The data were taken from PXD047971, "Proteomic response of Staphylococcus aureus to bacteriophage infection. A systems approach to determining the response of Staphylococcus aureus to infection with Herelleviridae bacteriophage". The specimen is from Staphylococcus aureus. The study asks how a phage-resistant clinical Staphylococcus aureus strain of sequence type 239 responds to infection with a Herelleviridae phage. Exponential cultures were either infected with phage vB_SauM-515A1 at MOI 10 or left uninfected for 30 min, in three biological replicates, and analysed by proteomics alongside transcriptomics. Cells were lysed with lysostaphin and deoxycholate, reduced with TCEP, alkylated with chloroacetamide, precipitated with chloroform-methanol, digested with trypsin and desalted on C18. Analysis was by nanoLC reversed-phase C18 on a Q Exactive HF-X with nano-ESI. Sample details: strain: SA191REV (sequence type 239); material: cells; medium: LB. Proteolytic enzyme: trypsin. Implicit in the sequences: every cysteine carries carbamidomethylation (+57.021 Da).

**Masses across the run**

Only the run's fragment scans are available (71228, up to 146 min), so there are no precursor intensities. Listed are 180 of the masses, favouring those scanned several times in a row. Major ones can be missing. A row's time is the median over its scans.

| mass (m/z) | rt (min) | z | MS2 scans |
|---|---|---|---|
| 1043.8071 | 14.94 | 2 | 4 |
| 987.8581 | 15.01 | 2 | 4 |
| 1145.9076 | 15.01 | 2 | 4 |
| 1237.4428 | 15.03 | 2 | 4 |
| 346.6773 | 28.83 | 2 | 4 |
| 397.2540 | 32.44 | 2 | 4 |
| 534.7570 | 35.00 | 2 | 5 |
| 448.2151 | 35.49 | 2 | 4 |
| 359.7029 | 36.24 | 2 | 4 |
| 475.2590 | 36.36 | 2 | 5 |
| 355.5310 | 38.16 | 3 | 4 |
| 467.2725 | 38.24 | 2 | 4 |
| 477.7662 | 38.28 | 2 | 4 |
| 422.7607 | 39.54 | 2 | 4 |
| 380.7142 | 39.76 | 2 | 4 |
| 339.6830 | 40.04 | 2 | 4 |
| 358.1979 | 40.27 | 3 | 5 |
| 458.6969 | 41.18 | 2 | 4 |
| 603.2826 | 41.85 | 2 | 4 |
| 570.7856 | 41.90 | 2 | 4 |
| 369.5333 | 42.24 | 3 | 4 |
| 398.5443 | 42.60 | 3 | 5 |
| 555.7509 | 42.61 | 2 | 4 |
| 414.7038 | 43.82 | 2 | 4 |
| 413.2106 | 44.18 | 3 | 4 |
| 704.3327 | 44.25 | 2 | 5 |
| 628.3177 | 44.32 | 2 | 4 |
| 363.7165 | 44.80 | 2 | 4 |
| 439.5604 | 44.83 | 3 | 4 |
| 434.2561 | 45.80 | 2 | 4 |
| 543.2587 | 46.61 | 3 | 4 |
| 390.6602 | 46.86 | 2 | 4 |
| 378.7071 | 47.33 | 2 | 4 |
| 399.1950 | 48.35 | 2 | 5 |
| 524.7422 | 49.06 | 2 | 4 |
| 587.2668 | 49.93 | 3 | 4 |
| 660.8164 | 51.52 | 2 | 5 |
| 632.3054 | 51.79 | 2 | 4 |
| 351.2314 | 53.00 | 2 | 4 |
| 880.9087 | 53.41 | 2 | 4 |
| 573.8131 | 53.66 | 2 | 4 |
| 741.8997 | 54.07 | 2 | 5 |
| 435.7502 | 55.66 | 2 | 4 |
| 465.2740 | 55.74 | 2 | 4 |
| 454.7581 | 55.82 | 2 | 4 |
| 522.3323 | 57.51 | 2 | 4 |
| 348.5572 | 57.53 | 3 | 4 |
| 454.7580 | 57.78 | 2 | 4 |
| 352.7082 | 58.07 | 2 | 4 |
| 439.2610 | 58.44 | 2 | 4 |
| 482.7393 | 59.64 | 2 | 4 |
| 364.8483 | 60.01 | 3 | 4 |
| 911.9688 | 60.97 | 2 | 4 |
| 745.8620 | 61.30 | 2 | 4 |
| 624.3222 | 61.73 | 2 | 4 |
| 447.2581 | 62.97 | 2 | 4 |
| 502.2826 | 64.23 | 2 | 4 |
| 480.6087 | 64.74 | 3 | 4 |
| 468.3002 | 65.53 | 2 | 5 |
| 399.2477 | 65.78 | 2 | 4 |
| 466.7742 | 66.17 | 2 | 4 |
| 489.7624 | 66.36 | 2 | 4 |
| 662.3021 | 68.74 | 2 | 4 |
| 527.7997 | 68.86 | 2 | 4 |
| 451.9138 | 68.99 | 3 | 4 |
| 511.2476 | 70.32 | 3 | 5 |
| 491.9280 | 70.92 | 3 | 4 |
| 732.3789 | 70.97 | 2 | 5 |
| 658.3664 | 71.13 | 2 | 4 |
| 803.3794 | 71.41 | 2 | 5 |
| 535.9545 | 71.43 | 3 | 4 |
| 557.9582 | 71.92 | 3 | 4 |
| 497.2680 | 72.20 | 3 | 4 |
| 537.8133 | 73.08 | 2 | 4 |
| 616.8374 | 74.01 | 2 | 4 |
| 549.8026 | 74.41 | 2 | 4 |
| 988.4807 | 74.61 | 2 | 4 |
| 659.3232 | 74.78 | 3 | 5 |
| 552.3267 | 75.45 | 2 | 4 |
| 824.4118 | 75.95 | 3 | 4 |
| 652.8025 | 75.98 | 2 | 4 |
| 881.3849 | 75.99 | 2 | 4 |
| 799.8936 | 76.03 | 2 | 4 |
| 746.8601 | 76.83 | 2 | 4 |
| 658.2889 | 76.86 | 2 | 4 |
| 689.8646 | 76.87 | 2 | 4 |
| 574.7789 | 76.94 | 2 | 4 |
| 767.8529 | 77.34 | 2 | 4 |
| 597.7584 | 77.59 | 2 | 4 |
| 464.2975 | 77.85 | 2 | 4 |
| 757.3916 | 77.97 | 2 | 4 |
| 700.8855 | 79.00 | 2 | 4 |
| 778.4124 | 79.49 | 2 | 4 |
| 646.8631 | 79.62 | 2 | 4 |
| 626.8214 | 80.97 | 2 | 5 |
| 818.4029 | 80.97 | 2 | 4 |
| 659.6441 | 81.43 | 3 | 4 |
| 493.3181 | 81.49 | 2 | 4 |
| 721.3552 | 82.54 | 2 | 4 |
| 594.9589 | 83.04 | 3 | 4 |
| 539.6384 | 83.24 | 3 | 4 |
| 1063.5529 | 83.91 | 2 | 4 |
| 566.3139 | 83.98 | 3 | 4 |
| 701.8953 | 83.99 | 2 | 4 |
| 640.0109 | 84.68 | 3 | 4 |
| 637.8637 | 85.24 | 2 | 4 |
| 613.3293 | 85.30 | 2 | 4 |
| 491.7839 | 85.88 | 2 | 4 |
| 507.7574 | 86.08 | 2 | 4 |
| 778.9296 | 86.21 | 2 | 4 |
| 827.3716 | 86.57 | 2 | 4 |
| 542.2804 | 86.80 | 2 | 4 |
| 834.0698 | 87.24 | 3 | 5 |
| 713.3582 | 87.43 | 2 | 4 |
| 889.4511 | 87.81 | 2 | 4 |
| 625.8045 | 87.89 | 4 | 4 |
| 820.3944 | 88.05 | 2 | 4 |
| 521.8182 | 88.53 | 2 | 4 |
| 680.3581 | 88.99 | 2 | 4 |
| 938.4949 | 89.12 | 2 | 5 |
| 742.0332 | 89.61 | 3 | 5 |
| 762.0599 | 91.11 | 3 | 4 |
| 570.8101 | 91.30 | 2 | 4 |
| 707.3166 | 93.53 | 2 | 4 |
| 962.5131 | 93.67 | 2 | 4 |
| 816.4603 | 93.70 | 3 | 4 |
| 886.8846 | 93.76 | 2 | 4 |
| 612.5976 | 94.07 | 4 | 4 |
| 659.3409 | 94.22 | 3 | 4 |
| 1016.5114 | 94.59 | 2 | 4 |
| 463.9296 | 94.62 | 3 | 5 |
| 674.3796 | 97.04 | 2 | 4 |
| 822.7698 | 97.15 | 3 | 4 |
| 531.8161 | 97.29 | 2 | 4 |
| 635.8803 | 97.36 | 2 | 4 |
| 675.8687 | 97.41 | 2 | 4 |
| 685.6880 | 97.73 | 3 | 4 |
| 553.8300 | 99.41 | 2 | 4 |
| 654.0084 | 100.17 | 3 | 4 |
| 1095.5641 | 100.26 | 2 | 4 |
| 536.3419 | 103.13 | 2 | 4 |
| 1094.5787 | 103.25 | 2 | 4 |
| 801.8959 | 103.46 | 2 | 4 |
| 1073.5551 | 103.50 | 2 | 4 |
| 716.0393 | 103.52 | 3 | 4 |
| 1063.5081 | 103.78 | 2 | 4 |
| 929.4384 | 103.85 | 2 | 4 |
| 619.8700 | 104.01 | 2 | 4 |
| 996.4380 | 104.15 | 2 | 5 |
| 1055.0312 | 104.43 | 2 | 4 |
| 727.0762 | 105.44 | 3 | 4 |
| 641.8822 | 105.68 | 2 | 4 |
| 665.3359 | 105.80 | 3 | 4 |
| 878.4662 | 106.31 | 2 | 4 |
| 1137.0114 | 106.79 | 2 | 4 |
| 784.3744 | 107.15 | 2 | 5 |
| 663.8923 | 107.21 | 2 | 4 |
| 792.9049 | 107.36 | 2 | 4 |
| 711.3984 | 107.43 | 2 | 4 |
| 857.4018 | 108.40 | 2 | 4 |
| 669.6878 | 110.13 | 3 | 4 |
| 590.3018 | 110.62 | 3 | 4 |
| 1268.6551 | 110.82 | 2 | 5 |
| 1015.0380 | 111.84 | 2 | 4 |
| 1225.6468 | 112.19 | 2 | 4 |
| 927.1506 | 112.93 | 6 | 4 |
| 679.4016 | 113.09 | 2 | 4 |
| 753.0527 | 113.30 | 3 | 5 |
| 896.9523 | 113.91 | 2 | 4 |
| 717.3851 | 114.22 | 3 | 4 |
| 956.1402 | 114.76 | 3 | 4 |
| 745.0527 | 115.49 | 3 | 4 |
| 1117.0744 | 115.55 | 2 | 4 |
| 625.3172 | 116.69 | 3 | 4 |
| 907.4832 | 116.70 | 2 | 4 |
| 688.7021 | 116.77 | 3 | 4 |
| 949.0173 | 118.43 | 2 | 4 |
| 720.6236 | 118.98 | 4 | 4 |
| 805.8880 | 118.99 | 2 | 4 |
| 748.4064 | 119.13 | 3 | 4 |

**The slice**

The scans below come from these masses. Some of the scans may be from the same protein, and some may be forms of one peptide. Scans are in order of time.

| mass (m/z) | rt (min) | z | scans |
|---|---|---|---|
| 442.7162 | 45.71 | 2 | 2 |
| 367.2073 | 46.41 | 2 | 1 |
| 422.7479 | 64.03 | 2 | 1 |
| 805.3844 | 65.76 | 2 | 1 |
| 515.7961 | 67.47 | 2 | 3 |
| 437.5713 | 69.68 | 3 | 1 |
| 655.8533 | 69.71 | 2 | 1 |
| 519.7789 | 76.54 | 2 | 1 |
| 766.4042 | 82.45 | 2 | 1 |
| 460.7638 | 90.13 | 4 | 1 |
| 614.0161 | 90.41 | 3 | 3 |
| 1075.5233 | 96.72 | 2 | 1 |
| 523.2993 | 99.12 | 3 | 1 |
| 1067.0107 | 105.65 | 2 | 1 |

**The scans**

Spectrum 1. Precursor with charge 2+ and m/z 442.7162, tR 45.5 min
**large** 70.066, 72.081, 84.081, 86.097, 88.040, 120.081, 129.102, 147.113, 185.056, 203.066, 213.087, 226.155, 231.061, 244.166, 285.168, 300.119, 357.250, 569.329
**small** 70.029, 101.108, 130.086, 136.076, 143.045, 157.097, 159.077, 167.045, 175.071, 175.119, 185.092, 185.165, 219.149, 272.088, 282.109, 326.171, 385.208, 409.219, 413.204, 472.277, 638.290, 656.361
Fragment annotation:
175.12  y1+ +R
409.22  y3+ +YA
638.29  y5+ +ND
219.15  a2+
72.08  V immonium
88.04  D immonium
120.08  F immonium
136.08  Y immonium
Top hit: VFNDYAR
ID confidence: 90%
Source protein: DNA topoisomerase 4 subunit B (parE, P0C1S7)
Another precursor seems to contribute: DDSPDLPK (2+), giving y1+ 147.11, b2+ 231.06, y2+ 244.17, y3+ 357.25, y4+ 472.28, y5+ 569.33, y6+ 656.36

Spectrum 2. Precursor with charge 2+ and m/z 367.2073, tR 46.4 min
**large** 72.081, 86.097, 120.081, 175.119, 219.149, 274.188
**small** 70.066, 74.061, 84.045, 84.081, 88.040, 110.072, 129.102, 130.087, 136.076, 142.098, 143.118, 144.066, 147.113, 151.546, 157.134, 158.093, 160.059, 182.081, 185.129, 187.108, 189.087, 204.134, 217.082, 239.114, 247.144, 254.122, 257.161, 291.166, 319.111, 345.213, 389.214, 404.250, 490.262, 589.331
Fragment annotation:
147.11  y1+ +K
204.13  y2+ +G
291.17  y3+ +S
404.25  y4+ +L
217.08  b2+ +DT
129.10  y1-H2O+
130.09  y1-NH3+
187.11  y2-NH3+
88.04  a1+
189.09  a2+
74.06  T immonium
84.08  K-NH3 immonium
86.10  L/I immonium
Top hit: DTLLSGK
ID confidence: 90%
Source protein: DNA topoisomerase 4 subunit B (parE, P0C1S7)

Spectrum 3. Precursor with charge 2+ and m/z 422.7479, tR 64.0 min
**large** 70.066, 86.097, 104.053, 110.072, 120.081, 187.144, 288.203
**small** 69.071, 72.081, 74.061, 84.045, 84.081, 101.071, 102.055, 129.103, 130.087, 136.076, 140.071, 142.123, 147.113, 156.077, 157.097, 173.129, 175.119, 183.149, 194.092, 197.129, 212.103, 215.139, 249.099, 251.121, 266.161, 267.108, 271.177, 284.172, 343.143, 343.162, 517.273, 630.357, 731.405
Fragment annotation:
175.12  y1+ +R
288.20  y2+ +L
517.27  y4+ +ND
630.36  y5+ +L
731.41  y6+ +T
215.14  b2+ +IT
271.18  y2-NH3+
197.13  b2-H2O+
187.14  a2+
343.16  int(LND)
74.06  T immonium
86.10  L/I immonium
Top hit: ITLNDLR
ID confidence: 85%
Next best: something unlisted, 15%
Source protein: DNA topoisomerase 4 subunit B (parE, P0C1S7)

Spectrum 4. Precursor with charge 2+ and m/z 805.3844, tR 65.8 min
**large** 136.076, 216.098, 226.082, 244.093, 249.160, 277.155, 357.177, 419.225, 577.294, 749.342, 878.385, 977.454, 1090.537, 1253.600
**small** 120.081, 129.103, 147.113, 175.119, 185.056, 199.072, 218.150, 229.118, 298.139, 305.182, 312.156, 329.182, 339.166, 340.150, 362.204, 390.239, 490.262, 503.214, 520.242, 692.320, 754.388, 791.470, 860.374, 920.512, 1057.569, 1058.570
Fragment annotation:
147.11  y1+ +K
218.15  y2+ +A
305.18  y3+ +S
362.20  y4+ +G
419.23  y5+ +G
490.26  y6+ +A
577.29  y7+ +S
692.32  y8+ +D
749.34  y9+ +G
878.39  y10+ +E
977.45  y11+ +V
1090.54  y12+ +L
1253.60  y13+ +Y
244.09  b2+ +NE
357.18  b3+ +L
520.24  b4+ +Y
129.10  y1-H2O+
860.37  y10-H2O+
226.08  b2-H2O+
339.17  b3-H2O+
340.15  b3-NH3+
503.21  b4-NH3+
216.10  a2+
329.18  a3+
229.12  int(VE)
249.16  int(LY-CO)
277.16  int(LY)
390.24  int(LYL)
136.08  Y immonium
Top hit: NELYLVEGDSAGGSAK
ID confidence: 90%
Source protein: DNA topoisomerase 4 subunit B (parE, P0C1S7)

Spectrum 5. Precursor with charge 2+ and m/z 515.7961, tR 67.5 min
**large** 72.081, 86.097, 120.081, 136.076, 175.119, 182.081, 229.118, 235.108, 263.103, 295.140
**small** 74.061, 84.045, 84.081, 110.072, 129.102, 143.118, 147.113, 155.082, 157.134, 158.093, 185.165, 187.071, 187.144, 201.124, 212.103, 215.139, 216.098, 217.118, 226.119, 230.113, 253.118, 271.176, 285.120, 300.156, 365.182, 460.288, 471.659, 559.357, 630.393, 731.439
Fragment annotation:
175.12  y1+ +R
460.29  y4+ +VSV
559.36  y5+ +V
630.39  y6+ +A
731.44  y7+ +T
187.07  b2+ +EG
300.16  b3+ +L
158.09  y1-NH3+
271.18  y5-H2O++
72.08  V immonium
74.06  T immonium
84.05  E-H2O immonium
86.10  L/I immonium
Top hit: EGLTAVVSVR
ID confidence: 85%
Next best: something unlisted, 15%
Source protein: DNA topoisomerase 4 subunit B (parE, P0C1S7)

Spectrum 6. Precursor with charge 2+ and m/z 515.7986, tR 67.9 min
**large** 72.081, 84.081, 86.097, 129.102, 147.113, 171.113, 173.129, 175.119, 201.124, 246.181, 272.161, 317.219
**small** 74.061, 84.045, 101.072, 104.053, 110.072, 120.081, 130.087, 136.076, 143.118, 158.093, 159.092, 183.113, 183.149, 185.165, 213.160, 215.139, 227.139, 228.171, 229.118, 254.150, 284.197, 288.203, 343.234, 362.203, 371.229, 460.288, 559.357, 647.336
The same precursor as scan 5 and at about the same time. Recurring here: scan 5's y1+, y4+ and y5+.
Fragment annotation:
175.12  y1+ +R
460.29  y4+ +VSV
559.36  y5+ +V
158.09  y1-NH3+
272.16  a3+
371.23  int(TAVV)
72.08  V immonium
74.06  T immonium
84.05  E-H2O immonium
86.10  L/I immonium
Top hit: EGLTAVVSVR
ID confidence: 55%
Next best: something unlisted, 45%
Source protein: DNA topoisomerase 4 subunit B (parE, P0C1S7), if the peptide is right

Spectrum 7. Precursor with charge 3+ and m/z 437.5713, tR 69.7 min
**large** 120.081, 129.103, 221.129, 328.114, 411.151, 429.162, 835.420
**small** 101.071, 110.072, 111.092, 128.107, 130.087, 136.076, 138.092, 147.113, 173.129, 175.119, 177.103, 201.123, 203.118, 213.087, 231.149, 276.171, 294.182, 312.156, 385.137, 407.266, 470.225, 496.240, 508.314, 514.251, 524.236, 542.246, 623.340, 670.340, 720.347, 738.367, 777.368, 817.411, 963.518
Fragment annotation:
147.11  y1+ +K
294.18  y2+ +F
407.27  y3+ +I
508.31  y4+ +T
623.34  y5+ +D
738.37  y6+ +D
835.42  y7+ +P
963.52  y8+ +K
201.12  b2+ +VT
129.10  y1-H2O+
130.09  y1-NH3+
276.17  y2-H2O+
817.41  y7-H2O+
173.13  a2+
328.11  int(PDD)
429.16  int(PDDT)
542.25  int(PDDTI)
120.08  F immonium
Top hit: VTFKPDDTIFK
ID confidence: 99%
Source protein: DNA topoisomerase 4 subunit B (parE, P0C1S7)

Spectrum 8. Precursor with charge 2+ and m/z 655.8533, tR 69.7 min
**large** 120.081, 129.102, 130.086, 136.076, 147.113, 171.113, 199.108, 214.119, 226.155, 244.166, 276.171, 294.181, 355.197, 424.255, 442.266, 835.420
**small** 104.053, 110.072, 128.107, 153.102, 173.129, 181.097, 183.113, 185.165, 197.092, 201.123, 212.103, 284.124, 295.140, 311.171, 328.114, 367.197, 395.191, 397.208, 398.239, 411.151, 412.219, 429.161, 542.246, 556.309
Same neutral mass as scan 7, in a different charge state and at about the same time. The peaks in common include scan 7's b2+, y1+, y2+ and y7+.
Fragment annotation:
147.11  y1+ +K
294.18  y2+ +F
835.42  y7+
201.12  b2+ +VT
129.10  y1-H2O+
130.09  y1-NH3+
276.17  y2-H2O+
183.11  b2-H2O+
556.31  b5-NH3+
173.13  a2+
328.11  int(PDD)
429.16  int(PDDT)
542.25  int(PDDTI)
120.08  F immonium
Top hit: VTFKPDDTIFK
ID confidence: 90%
Source protein: DNA topoisomerase 4 subunit B (parE, P0C1S7)

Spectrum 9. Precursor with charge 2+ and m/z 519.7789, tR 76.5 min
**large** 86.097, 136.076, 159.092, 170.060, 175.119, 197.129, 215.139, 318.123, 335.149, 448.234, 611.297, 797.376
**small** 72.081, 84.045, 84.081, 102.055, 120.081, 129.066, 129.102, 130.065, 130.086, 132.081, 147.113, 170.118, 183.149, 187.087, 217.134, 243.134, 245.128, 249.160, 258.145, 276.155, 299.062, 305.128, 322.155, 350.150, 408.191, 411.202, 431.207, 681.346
Fragment annotation:
147.11  y1+ +K
276.16  y2+ +E
681.35  y5+ +YLE
129.10  y1-H2O+
130.09  y1-NH3+
258.15  y2-H2O+
183.15  a2+
84.05  E-H2O immonium
84.08  K-NH3 immonium
86.10  L/I immonium
102.06  E immonium
120.08  F immonium
136.08  Y immonium
Top hit: LPFYLEEK
ID confidence: 90%
Source protein: DNA topoisomerase 4 subunit B (parE, P0C1S7)

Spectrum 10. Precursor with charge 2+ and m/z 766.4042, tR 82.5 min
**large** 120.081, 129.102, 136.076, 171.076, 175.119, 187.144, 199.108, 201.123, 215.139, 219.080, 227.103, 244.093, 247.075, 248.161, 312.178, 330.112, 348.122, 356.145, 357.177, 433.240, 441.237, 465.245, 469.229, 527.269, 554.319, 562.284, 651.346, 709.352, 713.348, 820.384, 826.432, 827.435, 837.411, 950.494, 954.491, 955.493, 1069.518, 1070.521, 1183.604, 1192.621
Fragment annotation:
248.16  y2+ +TK
433.24  y4+ +GQ
562.28  y5+ +E
709.35  y6+ +F
837.41  y7+ +Q
950.49  y8+ +L
1192.62  y10+ +EL
469.23  b4+
129.10  y1-H2O+
820.38  y7-NH3+
441.24  a4+
356.15  int(PEE)
120.08  F immonium
Top hit: IPEELLQFEGQTK
ID confidence: 99%
Source protein: DNA topoisomerase 4 subunit B (parE, P0C1S7)
Another precursor seems to contribute: DMTLDQLWSQHR (2+), giving y1+ 175.12, b2+ 247.08, y2+ 312.18, b3+ 348.12, y4+ 527.27, y5+ 713.35, y6+ 826.43, y7+ 954.49, y8+ 1069.52

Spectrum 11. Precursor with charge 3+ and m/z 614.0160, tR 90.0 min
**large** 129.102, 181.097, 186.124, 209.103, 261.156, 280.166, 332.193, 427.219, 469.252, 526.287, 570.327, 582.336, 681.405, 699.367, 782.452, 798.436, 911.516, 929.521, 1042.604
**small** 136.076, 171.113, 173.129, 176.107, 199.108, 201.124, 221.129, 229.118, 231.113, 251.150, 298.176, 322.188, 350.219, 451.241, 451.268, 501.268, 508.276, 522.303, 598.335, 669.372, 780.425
Fragment annotation:
261.16  y3+ +GGK
332.19  y4+ +A
469.25  y5+ +H
582.34  y6+ +L
681.41  y7+ +V
782.45  y8+ +T
929.52  y9+ +F
1042.60  y10+ +I
570.33  b6+
699.37  b7+ +E
798.44  b8+ +V
911.52  b9+ +I
129.10  y1-H2O+
186.12  y2-H2O+
780.43  b8-H2O+
171.11  int(PT-CO)
173.13  int(TV-CO)
181.10  int(PT-H2O)
199.11  int(PT)
201.12  int(TV)
209.10  int(HA)
229.12  int(VE)
251.15  int(LH)
280.17  int(PTV-H2O)
298.18  int(PTV)
322.19  int(LHA)
350.22  int(VLH)
427.22  int(PTVE)
451.27  int(TVLH)
526.29  int(PTVEV)
Top hit: SGKPTVEVIFTVLHAGGK
ID confidence: 99%
Source protein: DNA topoisomerase 4 subunit B (parE, P0C1S7)

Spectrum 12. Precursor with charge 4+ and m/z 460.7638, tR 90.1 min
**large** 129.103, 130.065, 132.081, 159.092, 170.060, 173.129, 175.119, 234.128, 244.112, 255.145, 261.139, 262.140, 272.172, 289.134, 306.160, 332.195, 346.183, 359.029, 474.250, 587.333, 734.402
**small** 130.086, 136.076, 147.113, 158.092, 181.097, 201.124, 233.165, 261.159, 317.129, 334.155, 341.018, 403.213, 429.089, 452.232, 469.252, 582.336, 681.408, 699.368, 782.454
The same neutral mass as scan 11, at another charge and at about the same time. The peaks in common include scan 11's b7+, y3+, y4+, y5+, y6+, y7+ and y8+.
Fragment annotation:
147.11  y1+ +K
261.16  y3+ +GG
332.20  y4+ +A
469.25  y5+ +H
582.34  y6+ +L
681.41  y7+ +V
782.45  y8+ +T
699.37  b7+
129.10  y1-H2O+
130.09  y1-NH3+
255.15  b3-H2O+
Top hit: SGKPTVEVIFTVLHAGGK
ID confidence: 90%
Source protein: DNA topoisomerase 4 subunit B (parE, P0C1S7)
Another precursor seems to contribute: WFLAMPR (2+), giving y1+ 175.12, y2+ 272.17, b2+ 334.16, y3+ 403.21, y4+ 474.25, y5+ 587.33, y6+ 734.40

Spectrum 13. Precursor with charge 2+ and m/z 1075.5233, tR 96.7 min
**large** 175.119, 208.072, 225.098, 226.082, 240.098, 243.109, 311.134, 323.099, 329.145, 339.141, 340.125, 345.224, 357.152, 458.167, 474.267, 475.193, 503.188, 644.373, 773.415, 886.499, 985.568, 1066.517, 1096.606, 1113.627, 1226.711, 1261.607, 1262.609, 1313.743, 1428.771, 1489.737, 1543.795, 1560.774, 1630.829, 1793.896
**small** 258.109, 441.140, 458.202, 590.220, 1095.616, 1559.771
Fragment annotation:
175.12  y1+ +R
345.22  y3+ +AV
474.27  y4+ +E
644.37  y6+ +GL
773.42  y7+ +E
886.50  y8+ +L
985.57  y9+ +V
1113.63  y10+ +Q
1226.71  y11+ +I
1313.74  y12+ +S
1428.77  y13+ +D
1543.80  y14+ +D
1630.83  y15+ +S
1793.90  y16+ +Y
243.11  b2+ +QN
357.15  b3+ +N
1095.62  y10-H2O+
1096.61  y10-NH3+
225.10  b2-H2O+
226.08  b2-NH3+
339.14  b3-H2O+
340.13  b3-NH3+
503.19  b4-NH3+
590.22  b5-NH3+
1066.52  prec-H2O++
Top hit: QNNYSDDSIQVLEGLEAVR
ID confidence: 99%
Source protein: DNA topoisomerase 4 subunit B (parE, P0C1S7)

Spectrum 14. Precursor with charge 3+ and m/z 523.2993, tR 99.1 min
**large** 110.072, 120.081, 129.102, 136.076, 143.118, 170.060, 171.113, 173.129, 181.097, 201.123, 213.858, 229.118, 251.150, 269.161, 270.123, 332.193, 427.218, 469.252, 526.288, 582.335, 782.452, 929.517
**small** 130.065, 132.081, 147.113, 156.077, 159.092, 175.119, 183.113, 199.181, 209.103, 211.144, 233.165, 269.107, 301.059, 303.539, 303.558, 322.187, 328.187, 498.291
Relative to scan 12, the neutral mass is about 272.15 Da lighter. Shared peaks include that scan's y1+, y4+, y5+, y6+ and y8+. Shifted by that mass: that scan's b7+ to 427.22 (b4+ here).
Fragment annotation:
147.11  y1+ +K
332.19  y4+ +AGG
469.25  y5+ +H
582.34  y6+ +L
782.45  y8+ +TV
929.52  y9+ +F
427.22  b4+
526.29  b5+ +V
129.10  y1-H2O+
181.10  b2-H2O+
171.11  a2+
498.29  a5+
173.13  int(TV-CO)
183.11  int(TV-H2O)
201.12  int(TV)
209.10  int(HA)
229.12  int(VE)
251.15  int(LH)
322.19  int(LHA)
328.19  int(VEV)
110.07  H immonium
120.08  F immonium
Top hit: PTVEVIFTVLHAGGK
ID confidence: 99%
Source protein: DNA topoisomerase 4 subunit B (parE, P0C1S7)

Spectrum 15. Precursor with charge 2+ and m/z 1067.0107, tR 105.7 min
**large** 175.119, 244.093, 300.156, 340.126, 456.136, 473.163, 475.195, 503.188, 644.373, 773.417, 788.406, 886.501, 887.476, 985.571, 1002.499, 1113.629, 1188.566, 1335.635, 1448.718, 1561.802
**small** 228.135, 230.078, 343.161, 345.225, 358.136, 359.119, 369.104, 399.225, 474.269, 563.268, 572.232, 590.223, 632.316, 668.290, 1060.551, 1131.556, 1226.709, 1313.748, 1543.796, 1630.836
Relative to scan 13, the neutral mass is about 17.03 Da lighter. The peaks in common include that scan's y7+, y8+, y9+, y10+, y11+, y12+, y14+ and y15+. Moved by the same mass: that scan's b3+ to 340.13.
Fragment annotation:
175.12  y1+ +R
345.23  y3+ +AV
474.27  y4+ +E
644.37  y6+ +GL
773.42  y7+ +E
886.50  y8+ +L
985.57  y9+ +V
1113.63  y10+ +Q
1226.71  y11+ +I
1313.75  y12+ +S
1543.80  y14+ +DD
1630.84  y15+ +S
340.13  b3+ +[-17.0265]-QNN
503.19  b4+ +Y
590.22  b5+ +S
1002.50  y18-H2O++
475.20  a4+
300.16  int(LEG)
399.23  int(VLEG)
Top hit: [-17.0265]-QNNYSDDSIQVLEGLEAVR
ID confidence: 99%
Source protein: DNA topoisomerase 4 subunit B (parE, P0C1S7)

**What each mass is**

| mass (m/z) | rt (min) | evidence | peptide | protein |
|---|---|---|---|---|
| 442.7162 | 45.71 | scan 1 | VFNDYAR | parE |
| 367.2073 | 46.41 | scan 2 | DTLLSGK | parE |
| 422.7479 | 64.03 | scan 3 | ITLNDLR | parE |
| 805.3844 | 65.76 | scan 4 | NELYLVEGDSAGGSAK | parE |
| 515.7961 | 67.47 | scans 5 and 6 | EGLTAVVSVR | parE |
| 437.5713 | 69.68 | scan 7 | VTFKPDDTIFK | parE |
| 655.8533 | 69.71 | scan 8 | VTFKPDDTIFK | parE |
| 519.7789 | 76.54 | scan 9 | LPFYLEEK | parE |
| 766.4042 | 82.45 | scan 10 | IPEELLQFEGQTK | parE |
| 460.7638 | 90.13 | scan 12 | SGKPTVEVIFTVLHAGGK | parE |
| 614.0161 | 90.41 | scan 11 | SGKPTVEVIFTVLHAGGK | parE |
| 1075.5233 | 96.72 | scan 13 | QNNYSDDSIQVLEGLEAVR | parE |
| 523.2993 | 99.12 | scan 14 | PTVEVIFTVLHAGGK | parE |
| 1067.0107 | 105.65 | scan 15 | [-17.0265]-QNNYSDDSIQVLEGLEAVR | parE |

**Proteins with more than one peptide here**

- Scans 1, 2, 3, 4, 5, 7, 8, 9, 10, 11, 12, 13, 14 and 15: 11 peptides of DNA topoisomerase 4 subunit B (parE, P0C1S7). These scans cover residues 4-22, 86-103, 168-178, 204-210, 294-300, 319-341, 361-368, 406-412 and 424-439 of its 663 residues. Scan 6 may belong here too.